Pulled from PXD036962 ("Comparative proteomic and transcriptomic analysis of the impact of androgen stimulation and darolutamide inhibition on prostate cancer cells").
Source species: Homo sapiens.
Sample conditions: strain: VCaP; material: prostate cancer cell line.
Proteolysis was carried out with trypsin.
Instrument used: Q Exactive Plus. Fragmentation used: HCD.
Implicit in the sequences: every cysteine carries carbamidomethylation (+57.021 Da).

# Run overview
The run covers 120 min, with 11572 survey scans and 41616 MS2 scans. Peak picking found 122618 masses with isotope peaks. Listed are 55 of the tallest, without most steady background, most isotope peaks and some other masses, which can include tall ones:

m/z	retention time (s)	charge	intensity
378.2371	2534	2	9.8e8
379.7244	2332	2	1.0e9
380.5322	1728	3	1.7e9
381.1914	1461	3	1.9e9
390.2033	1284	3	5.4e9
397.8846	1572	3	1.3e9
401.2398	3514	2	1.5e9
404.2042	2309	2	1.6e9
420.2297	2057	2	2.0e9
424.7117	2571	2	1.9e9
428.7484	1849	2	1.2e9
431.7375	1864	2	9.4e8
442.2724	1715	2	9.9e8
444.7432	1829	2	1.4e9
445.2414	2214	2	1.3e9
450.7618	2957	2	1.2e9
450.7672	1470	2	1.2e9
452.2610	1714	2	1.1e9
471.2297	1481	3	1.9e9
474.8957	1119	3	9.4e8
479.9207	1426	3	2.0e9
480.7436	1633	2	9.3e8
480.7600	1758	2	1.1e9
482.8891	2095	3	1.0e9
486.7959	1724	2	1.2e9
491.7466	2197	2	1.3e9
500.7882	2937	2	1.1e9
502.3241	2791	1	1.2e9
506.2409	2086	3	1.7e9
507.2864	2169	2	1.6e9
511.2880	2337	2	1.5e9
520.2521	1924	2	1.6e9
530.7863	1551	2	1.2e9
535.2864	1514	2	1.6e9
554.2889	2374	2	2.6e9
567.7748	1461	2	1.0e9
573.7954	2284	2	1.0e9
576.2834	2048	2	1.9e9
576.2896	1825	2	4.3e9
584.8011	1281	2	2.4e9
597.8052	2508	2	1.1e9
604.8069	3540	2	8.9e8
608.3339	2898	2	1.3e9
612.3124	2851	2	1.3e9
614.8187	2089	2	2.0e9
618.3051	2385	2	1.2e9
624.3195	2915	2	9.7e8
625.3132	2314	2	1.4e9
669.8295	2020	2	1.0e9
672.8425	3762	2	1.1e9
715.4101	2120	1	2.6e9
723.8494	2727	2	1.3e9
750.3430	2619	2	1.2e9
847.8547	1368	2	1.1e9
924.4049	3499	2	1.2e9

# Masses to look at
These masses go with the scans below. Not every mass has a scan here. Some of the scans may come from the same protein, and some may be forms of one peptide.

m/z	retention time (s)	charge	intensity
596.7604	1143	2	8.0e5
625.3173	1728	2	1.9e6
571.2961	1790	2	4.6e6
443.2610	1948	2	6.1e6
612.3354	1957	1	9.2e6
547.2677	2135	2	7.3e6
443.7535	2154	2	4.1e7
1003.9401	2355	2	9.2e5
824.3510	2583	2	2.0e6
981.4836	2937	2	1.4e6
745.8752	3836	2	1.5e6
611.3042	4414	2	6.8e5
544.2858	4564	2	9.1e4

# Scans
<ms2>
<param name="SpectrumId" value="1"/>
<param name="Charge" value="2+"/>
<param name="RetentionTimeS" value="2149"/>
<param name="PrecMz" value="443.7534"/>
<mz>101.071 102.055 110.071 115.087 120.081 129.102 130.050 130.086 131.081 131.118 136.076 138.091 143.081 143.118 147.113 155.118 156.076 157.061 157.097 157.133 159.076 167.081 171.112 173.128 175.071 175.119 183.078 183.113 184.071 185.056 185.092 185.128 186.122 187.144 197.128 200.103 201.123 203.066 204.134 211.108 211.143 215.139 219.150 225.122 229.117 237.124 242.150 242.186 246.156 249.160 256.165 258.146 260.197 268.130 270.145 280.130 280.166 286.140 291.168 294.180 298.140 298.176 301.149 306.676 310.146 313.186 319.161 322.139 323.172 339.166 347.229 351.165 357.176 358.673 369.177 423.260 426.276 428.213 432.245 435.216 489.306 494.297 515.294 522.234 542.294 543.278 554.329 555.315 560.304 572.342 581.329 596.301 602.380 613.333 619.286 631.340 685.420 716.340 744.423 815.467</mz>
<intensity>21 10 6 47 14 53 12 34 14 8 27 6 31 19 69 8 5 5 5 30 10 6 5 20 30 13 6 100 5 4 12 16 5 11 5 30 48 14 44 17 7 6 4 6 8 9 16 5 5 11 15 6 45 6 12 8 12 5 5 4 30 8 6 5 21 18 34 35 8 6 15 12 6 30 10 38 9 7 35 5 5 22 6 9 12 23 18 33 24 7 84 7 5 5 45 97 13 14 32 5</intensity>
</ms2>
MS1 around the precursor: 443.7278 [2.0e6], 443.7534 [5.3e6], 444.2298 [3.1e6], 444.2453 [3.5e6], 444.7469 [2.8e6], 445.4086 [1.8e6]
Identified fragments: {"y(1) +K": 147.113, "y(2) +G": 204.134, "y(3) +N[+0.9840]": 319.161, "y(4) +L": 432.245, "y(5) +Q": 560.304, "y(6) +A": 631.340, "y(7) +I": 744.423, "y(8) +A": 815.467, "b(2) +AA": 143.081, "b(3) +I": 256.165, "y(1)-H2O": 129.102, "y(1)-NH3": 130.086, "y(2)-H2O": 186.122, "y(3)-H2O": 301.149, "y(5)-NH3": 543.278, "a(2)": 115.087, "int. LN[+0.9840]G": 286.140, "int. IAQ": 313.186, "int. QLN[+0.9840]": 357.176, "int. AQLN[+0.9840]": 428.213, "imm. Q": 101.071}
Assignment: AAIAQLN[+0.9840]GK
Assignment confidence: 99%
Source protein: RNA-binding protein 14 (RBM14, Q96PK6)

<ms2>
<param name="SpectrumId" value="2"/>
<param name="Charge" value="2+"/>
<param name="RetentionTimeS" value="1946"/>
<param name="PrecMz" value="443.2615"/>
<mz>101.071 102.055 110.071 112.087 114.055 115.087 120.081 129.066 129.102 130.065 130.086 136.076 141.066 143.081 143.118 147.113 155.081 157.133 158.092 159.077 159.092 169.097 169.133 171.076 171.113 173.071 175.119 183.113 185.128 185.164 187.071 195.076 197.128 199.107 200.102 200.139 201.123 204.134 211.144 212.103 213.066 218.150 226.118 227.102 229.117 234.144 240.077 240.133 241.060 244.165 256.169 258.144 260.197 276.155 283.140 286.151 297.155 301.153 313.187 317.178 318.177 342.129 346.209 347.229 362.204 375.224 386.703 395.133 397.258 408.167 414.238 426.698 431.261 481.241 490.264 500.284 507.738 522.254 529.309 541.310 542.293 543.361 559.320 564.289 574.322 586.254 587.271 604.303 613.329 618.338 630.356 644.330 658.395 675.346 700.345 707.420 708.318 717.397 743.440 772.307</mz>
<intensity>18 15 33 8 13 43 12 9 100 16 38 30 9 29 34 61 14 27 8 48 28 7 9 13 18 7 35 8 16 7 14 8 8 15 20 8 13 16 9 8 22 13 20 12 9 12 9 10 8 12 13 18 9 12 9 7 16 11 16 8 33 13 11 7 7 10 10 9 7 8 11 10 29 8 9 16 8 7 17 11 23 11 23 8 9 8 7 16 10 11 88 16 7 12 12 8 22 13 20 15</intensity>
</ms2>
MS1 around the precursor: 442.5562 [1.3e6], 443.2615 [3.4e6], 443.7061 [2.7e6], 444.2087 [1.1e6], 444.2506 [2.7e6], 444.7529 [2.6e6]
Against scan 1, the neutral mass is about 0.98 Da lighter. Shared peaks include that scan's b(2), y(1) and y(2). Shifted by that mass: scan 1's y(3) to 318.177, y(4) to 431.261, y(5) to 559.320, y(6) to 630.356, y(7) to 743.440.
Identified fragments: {"y(1) +K": 147.113, "y(2) +G": 204.134, "y(3) +N": 318.177, "y(4) +L": 431.261, "y(5) +Q": 559.320, "y(6) +A": 630.356, "y(7) +I": 743.440, "b(2) +AA": 143.081, "y(1)-H2O": 129.102, "y(1)-NH3": 130.086, "y(3)-NH3": 301.153, "y(4)-NH3": 414.238, "y(5)-NH3": 542.293, "y(6)-NH3": 613.329, "a(2)": 115.087, "int. IAQ": 313.187, "imm. Q": 101.071}
Assignment: AAIAQLNGK
Assignment confidence: 99%
Source protein: RNA-binding protein 14 (RBM14, Q96PK6)

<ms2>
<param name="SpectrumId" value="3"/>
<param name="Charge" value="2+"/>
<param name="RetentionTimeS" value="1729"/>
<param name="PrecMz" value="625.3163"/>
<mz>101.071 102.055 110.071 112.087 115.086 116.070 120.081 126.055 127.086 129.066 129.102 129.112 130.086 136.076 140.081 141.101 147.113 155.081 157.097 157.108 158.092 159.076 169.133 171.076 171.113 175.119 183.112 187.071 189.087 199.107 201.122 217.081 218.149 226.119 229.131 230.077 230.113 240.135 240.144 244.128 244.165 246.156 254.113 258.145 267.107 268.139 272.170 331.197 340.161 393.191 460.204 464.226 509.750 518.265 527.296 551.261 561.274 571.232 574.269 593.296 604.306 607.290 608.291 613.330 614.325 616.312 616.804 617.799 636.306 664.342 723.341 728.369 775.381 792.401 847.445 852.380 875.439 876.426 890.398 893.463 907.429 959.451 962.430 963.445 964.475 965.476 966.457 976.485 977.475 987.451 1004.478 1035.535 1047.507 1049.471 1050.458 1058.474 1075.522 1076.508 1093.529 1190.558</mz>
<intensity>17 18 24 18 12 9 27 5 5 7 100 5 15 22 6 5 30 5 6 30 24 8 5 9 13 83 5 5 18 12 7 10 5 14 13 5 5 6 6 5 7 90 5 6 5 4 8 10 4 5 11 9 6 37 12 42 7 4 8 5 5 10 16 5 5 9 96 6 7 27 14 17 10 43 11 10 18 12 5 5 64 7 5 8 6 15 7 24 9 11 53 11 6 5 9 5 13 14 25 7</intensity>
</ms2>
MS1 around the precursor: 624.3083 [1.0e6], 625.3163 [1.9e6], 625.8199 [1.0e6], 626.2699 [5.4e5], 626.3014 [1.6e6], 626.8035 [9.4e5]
Identified fragments: {"y(1) +R": 175.119, "y(2) +A": 246.156, "y(6)": 636.306, "y(7) +S": 723.341, "y(8) +E": 852.380, "y(9) +L": 965.476, "y(10) +Q": 1093.529, "b(4)": 527.296, "b(5) +S": 614.325, "b(7) +GG": 728.369, "b(8) +F": 875.439, "b(9) +E": 1004.478, "b(10) +A": 1075.522, "y(1)-H2O": 157.108, "y(1)-NH3": 158.092, "y(2)-NH3": 229.131, "y(5)-H2O": 561.274, "y(10)-NH3": 1076.508, "b(2)-NH3": 268.139, "b(9)-NH3": 987.451, "b(10)-NH3": 1058.474, "a(1)": 129.112, "a(8)": 847.445, "a(9)": 976.485, "parent-H2O^2": 616.312, "parent-NH3^2": 616.804, "imm. Q": 101.071, "imm. E": 102.055, "imm. R-NH3": 112.087, "imm. F": 120.081}
Assignment: RQLESGGFEAR
Assignment confidence: 99%
Source protein: Exocyst complex component 8 (EXOC8, Q8IYI6)

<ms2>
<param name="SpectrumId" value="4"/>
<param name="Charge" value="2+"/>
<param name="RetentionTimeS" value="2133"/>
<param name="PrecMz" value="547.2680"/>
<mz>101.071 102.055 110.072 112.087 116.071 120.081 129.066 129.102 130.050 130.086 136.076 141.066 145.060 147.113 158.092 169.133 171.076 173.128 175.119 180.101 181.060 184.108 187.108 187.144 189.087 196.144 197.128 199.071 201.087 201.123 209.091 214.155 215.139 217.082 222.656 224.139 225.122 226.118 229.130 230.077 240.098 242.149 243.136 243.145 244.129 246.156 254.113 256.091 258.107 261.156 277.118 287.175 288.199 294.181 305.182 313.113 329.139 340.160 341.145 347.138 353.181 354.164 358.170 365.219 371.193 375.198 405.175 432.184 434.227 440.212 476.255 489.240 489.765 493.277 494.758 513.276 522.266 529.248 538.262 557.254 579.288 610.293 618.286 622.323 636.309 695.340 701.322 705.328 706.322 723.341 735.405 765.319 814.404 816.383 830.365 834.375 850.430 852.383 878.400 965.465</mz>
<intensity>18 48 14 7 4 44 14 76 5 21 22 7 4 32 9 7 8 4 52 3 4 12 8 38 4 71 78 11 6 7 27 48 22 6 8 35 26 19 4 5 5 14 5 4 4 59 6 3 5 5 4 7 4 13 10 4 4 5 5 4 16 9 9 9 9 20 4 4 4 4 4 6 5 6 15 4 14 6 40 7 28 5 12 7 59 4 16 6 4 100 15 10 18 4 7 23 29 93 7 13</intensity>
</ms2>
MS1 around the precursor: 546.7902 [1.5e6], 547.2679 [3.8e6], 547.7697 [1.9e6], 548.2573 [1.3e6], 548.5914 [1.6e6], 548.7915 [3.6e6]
Against scan 3, the neutral mass is about 156.10 Da lighter. Recurring here: scan 3's y(1), y(2), y(6), y(7), y(8) and y(9). Shifted by that mass: scan 3's b(4) to 371.193 (b(3) here).
Identified fragments: {"y(1) +R": 175.119, "y(2) +A": 246.156, "y(3) +E": 375.198, "y(4) +F": 522.266, "y(5) +G": 579.288, "y(6) +G": 636.309, "y(7) +S": 723.341, "y(8) +E": 852.383, "y(9) +L": 965.465, "b(2) +QL": 242.149, "b(3) +E": 371.193, "y(1)-NH3": 158.092, "y(2)-NH3": 229.130, "y(3)-NH3": 358.170, "y(7)-H2O": 705.328, "y(8)-H2O": 834.375, "b(2)-H2O": 224.139, "b(2)-NH3": 225.122, "b(3)-H2O": 353.181, "b(3)-NH3": 354.164, "b(4)-H2O": 440.212, "b(7)-H2O": 701.322, "b(8)-H2O": 830.365, "a(1)": 101.071, "a(2)": 214.155, "parent-H2O^2": 538.262, "int. SG": 145.060, "int. ES-CO": 189.087, "int. ES-H2O": 199.071, "int. EA": 201.087, "int. LE-CO": 215.139, "int. ES": 217.082, "int. LE": 243.136, "int. FE": 277.118, "int. GFEA": 405.175, "imm. E": 102.055, "imm. R-NH3": 112.087, "imm. F": 120.081}
Assignment: QLESGGFEAR
Assignment confidence: 99%
Source protein: Exocyst complex component 8 (EXOC8, Q8IYI6)

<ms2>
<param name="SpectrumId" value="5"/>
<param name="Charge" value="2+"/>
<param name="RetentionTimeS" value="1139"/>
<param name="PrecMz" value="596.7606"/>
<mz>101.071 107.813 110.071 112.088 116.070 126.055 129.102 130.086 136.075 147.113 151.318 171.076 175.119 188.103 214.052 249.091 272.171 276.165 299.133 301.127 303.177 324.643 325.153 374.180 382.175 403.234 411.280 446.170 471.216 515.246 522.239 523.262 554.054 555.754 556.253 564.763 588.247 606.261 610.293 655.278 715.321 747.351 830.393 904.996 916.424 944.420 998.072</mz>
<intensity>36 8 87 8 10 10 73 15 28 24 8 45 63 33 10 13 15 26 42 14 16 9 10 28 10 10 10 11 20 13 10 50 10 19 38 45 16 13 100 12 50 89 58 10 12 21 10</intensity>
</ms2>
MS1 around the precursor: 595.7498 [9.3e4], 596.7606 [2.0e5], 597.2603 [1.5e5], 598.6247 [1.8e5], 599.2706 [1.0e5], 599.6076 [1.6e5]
Identified fragments: {"y(1) +R": 175.119, "y(2) +Q": 303.177, "y(4) +GY": 523.262, "y(5) +S": 610.293, "y(6) +H": 747.351, "y(6)^2": 374.180, "b(2) +[+27.9949]-AA": 171.076, "b(3) +Q": 299.133, "b(4) +M[+15.9949]": 446.170, "y(7)-CH4SO": 830.393, "b(6)-CH4SO": 606.261, "parent-CH4SO^2": 564.763, "parent-NH3^2": 588.247, "imm. Q": 101.071, "imm. H": 110.071, "imm. R-NH3": 112.088, "imm. Y": 136.075}
Assignment: [+27.9949]-AAQM[+15.9949]HSGYQR
Assignment confidence: 90%
Source protein: RNA-binding protein 14 (RBM14, Q96PK6)

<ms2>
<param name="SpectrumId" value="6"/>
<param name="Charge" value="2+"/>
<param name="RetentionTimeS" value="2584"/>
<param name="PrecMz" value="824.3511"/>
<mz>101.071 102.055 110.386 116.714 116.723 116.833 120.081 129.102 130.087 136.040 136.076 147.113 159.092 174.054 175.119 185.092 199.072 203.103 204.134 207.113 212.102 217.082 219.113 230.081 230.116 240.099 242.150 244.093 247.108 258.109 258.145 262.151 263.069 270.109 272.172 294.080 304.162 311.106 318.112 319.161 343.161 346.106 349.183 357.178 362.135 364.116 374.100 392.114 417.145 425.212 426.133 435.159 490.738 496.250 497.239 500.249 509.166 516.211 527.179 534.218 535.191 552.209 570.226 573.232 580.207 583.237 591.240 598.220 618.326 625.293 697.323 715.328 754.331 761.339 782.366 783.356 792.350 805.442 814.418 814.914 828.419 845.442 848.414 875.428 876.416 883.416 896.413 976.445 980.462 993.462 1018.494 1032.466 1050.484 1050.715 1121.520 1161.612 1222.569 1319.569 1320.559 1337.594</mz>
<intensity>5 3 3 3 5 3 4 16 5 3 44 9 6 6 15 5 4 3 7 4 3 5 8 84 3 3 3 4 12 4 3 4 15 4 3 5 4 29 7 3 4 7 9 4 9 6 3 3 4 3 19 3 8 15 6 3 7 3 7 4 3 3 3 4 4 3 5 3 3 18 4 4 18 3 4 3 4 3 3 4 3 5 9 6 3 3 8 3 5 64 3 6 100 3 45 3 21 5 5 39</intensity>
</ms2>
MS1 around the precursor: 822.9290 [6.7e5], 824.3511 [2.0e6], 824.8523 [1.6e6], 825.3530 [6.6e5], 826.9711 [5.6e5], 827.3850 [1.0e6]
Identified fragments: {"y(1) +R": 175.119, "y(2) +S": 262.151, "y(3) +S": 349.183, "y(4) +F": 496.250, "y(5) +E": 625.293, "y(6) +E": 754.331, "y(8) +AA": 896.413, "y(9) +P": 993.462, "y(9)^2": 497.239, "y(10) +G": 1050.484, "y(11) +A": 1121.520, "y(12) +T": 1222.569, "y(13) +D": 1337.594, "b(2) +YM[+15.9949]": 311.106, "b(3) +D": 426.133, "b(4) +T": 527.179, "b(5) +A": 598.220, "y(9)-NH3": 976.445, "y(10)-H2O": 1032.466, "y(13)-NH3": 1320.559, "b(2)-CH4SO": 247.108, "b(3)-CH4SO": 362.135, "b(4)-H2O": 509.166, "b(5)-CH4SO": 534.218, "b(5)-H2O": 580.207, "b(6)-CH4SO": 591.240, "a(5)": 570.226, "parent-CH4SO^2": 792.350, "int. DT-H2O": 199.072, "int. DT": 217.082, "int. M[+15.9949]D": 263.069, "int. M[+15.9949]DT-H2O": 346.106, "int. M[+15.9949]DT": 364.116, "imm. E": 102.055, "imm. F": 120.081, "imm. Y": 136.076}
Assignment: YM[+15.9949]DTAGPAAEEFSSR
Assignment confidence: 99%
Source protein: Homeobox protein Hox-A13 (HOXA13, P31271)

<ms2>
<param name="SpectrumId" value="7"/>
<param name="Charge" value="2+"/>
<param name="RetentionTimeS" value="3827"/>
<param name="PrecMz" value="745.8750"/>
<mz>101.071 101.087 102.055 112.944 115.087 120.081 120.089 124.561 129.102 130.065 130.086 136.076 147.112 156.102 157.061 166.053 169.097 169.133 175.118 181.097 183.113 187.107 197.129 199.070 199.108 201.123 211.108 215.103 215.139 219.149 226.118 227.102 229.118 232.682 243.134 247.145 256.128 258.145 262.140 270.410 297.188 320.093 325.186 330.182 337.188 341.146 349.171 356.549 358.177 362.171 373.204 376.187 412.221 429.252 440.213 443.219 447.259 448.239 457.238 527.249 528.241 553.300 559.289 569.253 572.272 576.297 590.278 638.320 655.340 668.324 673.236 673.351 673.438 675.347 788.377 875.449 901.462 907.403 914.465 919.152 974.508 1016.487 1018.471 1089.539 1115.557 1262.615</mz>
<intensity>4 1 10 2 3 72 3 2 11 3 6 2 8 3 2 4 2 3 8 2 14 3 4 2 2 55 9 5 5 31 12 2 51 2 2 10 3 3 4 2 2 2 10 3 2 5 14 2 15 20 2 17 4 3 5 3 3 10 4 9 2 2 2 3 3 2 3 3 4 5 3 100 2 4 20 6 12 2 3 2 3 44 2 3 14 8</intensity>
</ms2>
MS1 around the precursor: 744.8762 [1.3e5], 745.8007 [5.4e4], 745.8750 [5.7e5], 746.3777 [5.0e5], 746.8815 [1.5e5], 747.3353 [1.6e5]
Identified fragments: {"y(1) +K": 147.112, "y(2) +D": 262.140, "y(3) +S": 349.171, "y(4) +V": 448.239, "y(5) +Q": 576.297, "y(6) +P": 673.351, "y(7) +D": 788.377, "y(8) +I": 901.462, "y(9) +D": 1016.487, "y(10) +V": 1115.557, "y(11) +F": 1262.615, "b(2) +EV": 229.118, "b(3) +F": 376.187, "b(5) +VD": 590.278, "y(1)-H2O": 129.102, "y(1)-NH3": 130.086, "y(6)-H2O": 655.340, "b(2)-H2O": 211.108, "b(3)-H2O": 358.177, "b(5)-H2O": 572.272, "a(1)": 102.055, "a(2)": 201.123, "int. VS-H2O": 169.097, "int. VS": 187.107, "int. VD": 215.103, "int. VF-CO": 219.149, "int. PQ": 226.118, "int. VF": 247.145, "int. PQV": 325.186, "int. DPQ": 341.146, "int. FVD": 362.171, "int. PQVS": 412.221, "int. DPQV": 440.213, "int. PQVSD": 527.249, "imm. Q": 101.071, "imm. F": 120.081}
Assignment: EVFVDIDPQVSDK
Assignment confidence: 99%
Source protein: Protein arginine methyltransferase NDUFAF7, mitochondrial (NDUFAF7, Q7L592)

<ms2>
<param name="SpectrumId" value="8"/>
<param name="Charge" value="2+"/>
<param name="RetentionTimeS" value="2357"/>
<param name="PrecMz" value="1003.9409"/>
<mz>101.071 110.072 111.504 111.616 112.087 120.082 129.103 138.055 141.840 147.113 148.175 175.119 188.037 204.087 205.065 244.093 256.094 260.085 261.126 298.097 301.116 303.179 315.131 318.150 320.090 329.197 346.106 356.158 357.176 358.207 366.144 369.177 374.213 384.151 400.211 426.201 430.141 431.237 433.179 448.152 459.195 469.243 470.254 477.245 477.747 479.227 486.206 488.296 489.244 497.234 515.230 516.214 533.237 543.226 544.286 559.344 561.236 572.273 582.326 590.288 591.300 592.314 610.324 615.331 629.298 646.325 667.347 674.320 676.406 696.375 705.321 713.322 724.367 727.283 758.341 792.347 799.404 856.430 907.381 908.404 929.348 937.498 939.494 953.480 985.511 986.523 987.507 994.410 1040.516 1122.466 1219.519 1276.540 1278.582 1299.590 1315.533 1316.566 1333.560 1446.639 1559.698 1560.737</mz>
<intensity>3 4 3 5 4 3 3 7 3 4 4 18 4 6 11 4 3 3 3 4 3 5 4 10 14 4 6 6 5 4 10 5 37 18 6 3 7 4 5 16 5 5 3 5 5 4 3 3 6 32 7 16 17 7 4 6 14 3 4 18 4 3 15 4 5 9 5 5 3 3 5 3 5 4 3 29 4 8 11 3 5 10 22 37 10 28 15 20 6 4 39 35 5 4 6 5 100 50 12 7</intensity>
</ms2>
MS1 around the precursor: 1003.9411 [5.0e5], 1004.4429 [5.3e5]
Identified fragments: {"y(1) +R": 175.119, "y(2) +Q": 303.179, "y(3) +A": 374.213, "y(4) +D": 489.244, "y(5) +T": 590.288, "y(6) +D": 705.321, "y(7) +S": 792.347, "y(8) +D": 907.381, "y(9) +S": 994.410, "y(10) +Q": 1122.466, "y(11) +P": 1219.519, "y(12) +G": 1276.540, "y(13) +G": 1333.560, "y(14) +L": 1446.639, "b(3) +GAD": 244.093, "b(4) +G": 301.116, "b(5) +M[+15.9949]": 448.152, "b(6) +I": 561.236, "b(7) +L": 674.320, "y(5)-H2O": 572.273, "y(13)-H2O": 1315.533, "b(5)-CH4SO": 384.151, "b(5)-H2O": 430.141, "b(6)-CH4SO": 497.234, "b(6)-H2O": 543.226, "b(7)-CH4SO": 610.324, "b(8)-H2O": 713.322, "b(9)-CH4SO": 724.367, "a(2)": 101.071, "a(6)": 533.237, "a(7)": 646.325, "int. GM[+15.9949]": 205.065, "int. M[+15.9949]I": 261.126, "int. DAQ": 315.131, "int. GM[+15.9949]I": 318.150, "int. DGM[+15.9949]": 320.090, "int. DGM[+15.9949]I": 433.179, "imm. R-NH3": 112.087}
Assignment: GADGM[+15.9949]ILGGPQSDSDTDAQR
Assignment confidence: 99%
Source protein: ATPase family gene 2 protein homolog A (AFG2A, Q8NB90)
Likely also present: HCDSINSDFGSESGGCGDSSPGPSASQGPR (3+, m/z 1003.74): b(2) 298.097, y(5) 544.286, b(6) 727.283, y(8) 799.404, y(9) 856.430, b(8) 929.348, y(10) 953.480, y(11) 1040.516, y(14) 1299.590

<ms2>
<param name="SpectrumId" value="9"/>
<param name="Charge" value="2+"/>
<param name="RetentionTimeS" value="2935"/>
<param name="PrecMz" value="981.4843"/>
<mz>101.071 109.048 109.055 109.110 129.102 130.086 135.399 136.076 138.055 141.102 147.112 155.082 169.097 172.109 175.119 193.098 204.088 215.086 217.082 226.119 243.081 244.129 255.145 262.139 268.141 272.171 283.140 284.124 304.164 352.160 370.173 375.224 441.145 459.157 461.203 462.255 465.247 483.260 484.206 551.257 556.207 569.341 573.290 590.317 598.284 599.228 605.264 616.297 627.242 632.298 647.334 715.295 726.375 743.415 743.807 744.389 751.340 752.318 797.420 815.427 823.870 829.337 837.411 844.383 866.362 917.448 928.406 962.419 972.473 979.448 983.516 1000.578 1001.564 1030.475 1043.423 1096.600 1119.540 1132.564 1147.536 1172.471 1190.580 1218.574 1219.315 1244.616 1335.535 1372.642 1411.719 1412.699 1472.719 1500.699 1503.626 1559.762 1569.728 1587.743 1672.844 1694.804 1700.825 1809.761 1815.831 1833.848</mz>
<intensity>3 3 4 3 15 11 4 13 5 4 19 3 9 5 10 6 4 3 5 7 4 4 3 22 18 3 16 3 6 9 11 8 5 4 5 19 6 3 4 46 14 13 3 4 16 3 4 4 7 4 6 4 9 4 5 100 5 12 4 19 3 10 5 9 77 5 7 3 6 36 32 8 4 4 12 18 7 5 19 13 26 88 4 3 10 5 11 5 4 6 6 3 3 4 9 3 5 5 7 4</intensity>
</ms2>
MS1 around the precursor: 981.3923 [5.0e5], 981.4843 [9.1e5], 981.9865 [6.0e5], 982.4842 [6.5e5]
Identified fragments: {"y(1) +K": 147.112, "y(2) +D": 262.139, "y(3) +I": 375.224, "y(4) +S": 462.255, "y(5) +Q": 590.317, "y(6) +G": 647.334, "y(7) +P": 744.389, "y(8) +A": 815.427, "y(10) +PA": 983.516, "y(11) +L": 1096.600, "y(14) +AED": 1411.719, "b(2) +[-17.0265]-QR": 268.141, "b(5) +PAD": 551.257, "b(7) +AE": 751.340, "b(8) +D": 866.362, "b(9) +L": 979.448, "b(11) +PA": 1147.536, "b(12) +A": 1218.574, "b(14) +PG": 1372.642, "b(15) +Q": 1500.699, "b(16) +S": 1587.743, "b(17) +I": 1700.825, "b(18) +D": 1815.831, "y(1)-H2O": 129.102, "y(1)-NH3": 130.086, "y(2)-H2O": 244.129, "y(5)-NH3": 573.290, "y(7)-H2O": 726.375, "y(8)-H2O": 797.420, "y(10)-H2O^2": 483.260, "y(18)-NH3^2": 917.448, "b(6)-NH3": 605.264, "b(9)-NH3": 962.419, "b(16)-H2O": 1569.728, "a(11)": 1119.540, "a(12)": 1190.580, "a(15)": 1472.719, "parent-H2O^2": 972.473, "int. PA-CO": 141.102, "int. PG": 155.082, "int. PA": 169.097, "int. APG": 226.119, "int. PGQ": 283.140, "int. PAD": 284.124, "int. PGQS": 370.173, "int. PADAE": 484.206, "int. PGQSID": 598.284, "int. PADAED": 599.228, "imm. Q": 101.071}
Assignment: [-17.0265]-QRPADAEDLPAAPGQSIDK
Assignment confidence: 99%
Source protein: eEF1A lysine and N-terminal methyltransferase (METTL13, Q8N6R0)

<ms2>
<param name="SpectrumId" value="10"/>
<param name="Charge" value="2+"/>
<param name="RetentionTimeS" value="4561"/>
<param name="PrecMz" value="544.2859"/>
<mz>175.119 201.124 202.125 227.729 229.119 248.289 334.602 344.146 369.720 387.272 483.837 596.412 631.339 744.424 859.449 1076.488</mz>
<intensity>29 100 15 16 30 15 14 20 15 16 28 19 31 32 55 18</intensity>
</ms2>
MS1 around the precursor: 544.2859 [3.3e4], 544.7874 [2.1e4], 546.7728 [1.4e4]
Identified fragments: {"y(1) +R": 175.119, "y(3) +IV": 387.272, "y(5) +ED": 631.339, "y(6) +L": 744.424, "y(7) +D": 859.449, "b(2) +DL": 229.119, "b(3) +D": 344.146, "a(2)": 201.124, "a(2)+i": 202.125}
Assignment: DLDLEDIVR
Assignment confidence: 99%
Source protein: Atrial natriuretic peptide receptor 3 (NPR3, P17342)

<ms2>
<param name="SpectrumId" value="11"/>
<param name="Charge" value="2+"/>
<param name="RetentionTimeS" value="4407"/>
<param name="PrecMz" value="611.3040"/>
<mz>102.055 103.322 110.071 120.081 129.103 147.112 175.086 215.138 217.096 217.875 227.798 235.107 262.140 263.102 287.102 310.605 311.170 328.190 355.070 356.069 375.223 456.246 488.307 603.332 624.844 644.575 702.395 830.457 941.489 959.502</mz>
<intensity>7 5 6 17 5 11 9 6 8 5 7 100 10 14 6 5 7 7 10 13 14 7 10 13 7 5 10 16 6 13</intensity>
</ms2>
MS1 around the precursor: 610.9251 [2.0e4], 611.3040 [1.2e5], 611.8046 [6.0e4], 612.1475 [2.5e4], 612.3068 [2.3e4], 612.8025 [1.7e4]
Identified fragments: {"y(1) +K": 147.112, "y(2) +D": 262.140, "y(3) +L": 375.223, "y(4) +L": 488.307, "y(5) +D": 603.332, "y(6) +V": 702.395, "y(8) +GA": 830.457, "y(9) +E": 959.502, "b(2) +DF": 263.102, "y(1)-H2O": 129.103, "y(9)-H2O": 941.489, "a(2)": 235.107, "imm. E": 102.055, "imm. F": 120.081}
Assignment: DFEGAVDLLDK
Assignment confidence: 99%
Source protein: Exocyst complex component 8 (EXOC8, Q8IYI6)

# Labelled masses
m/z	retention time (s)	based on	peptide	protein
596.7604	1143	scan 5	[+27.9949]-AAQM[+15.9949]HSGYQR	RBM14
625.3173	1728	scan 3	RQLESGGFEAR	EXOC8
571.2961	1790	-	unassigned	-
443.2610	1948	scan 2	AAIAQLNGK	RBM14
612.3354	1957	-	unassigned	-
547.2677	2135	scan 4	QLESGGFEAR	EXOC8
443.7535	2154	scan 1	AAIAQLN[+0.9840]GK	RBM14
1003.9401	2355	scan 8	GADGM[+15.9949]ILGGPQSDSDTDAQR	AFG2A
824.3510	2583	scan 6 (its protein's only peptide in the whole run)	YM[+15.9949]DTAGPAAEEFSSR	HOXA13 (rests on one peptide)
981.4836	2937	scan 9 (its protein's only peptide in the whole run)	[-17.0265]-QRPADAEDLPAAPGQSIDK	METTL13 (rests on one peptide)
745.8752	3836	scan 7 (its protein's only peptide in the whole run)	EVFVDIDPQVSDK	NDUFAF7 (rests on one peptide)
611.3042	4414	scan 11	DFEGAVDLLDK	EXOC8
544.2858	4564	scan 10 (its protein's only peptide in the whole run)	DLDLEDIVR	NPR3 (rests on one peptide)

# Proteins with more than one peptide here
- Scans 1, 2 and 5: 2 peptides of RNA-binding protein 14 (RBM14, Q96PK6). These scans cover residues 127-135 and 658-667 of its 669 residues.
- Scans 3, 4 and 11: 3 peptides of Exocyst complex component 8 (EXOC8, Q8IYI6). These scans cover residues 15-25 and 352-362 of its 725 residues.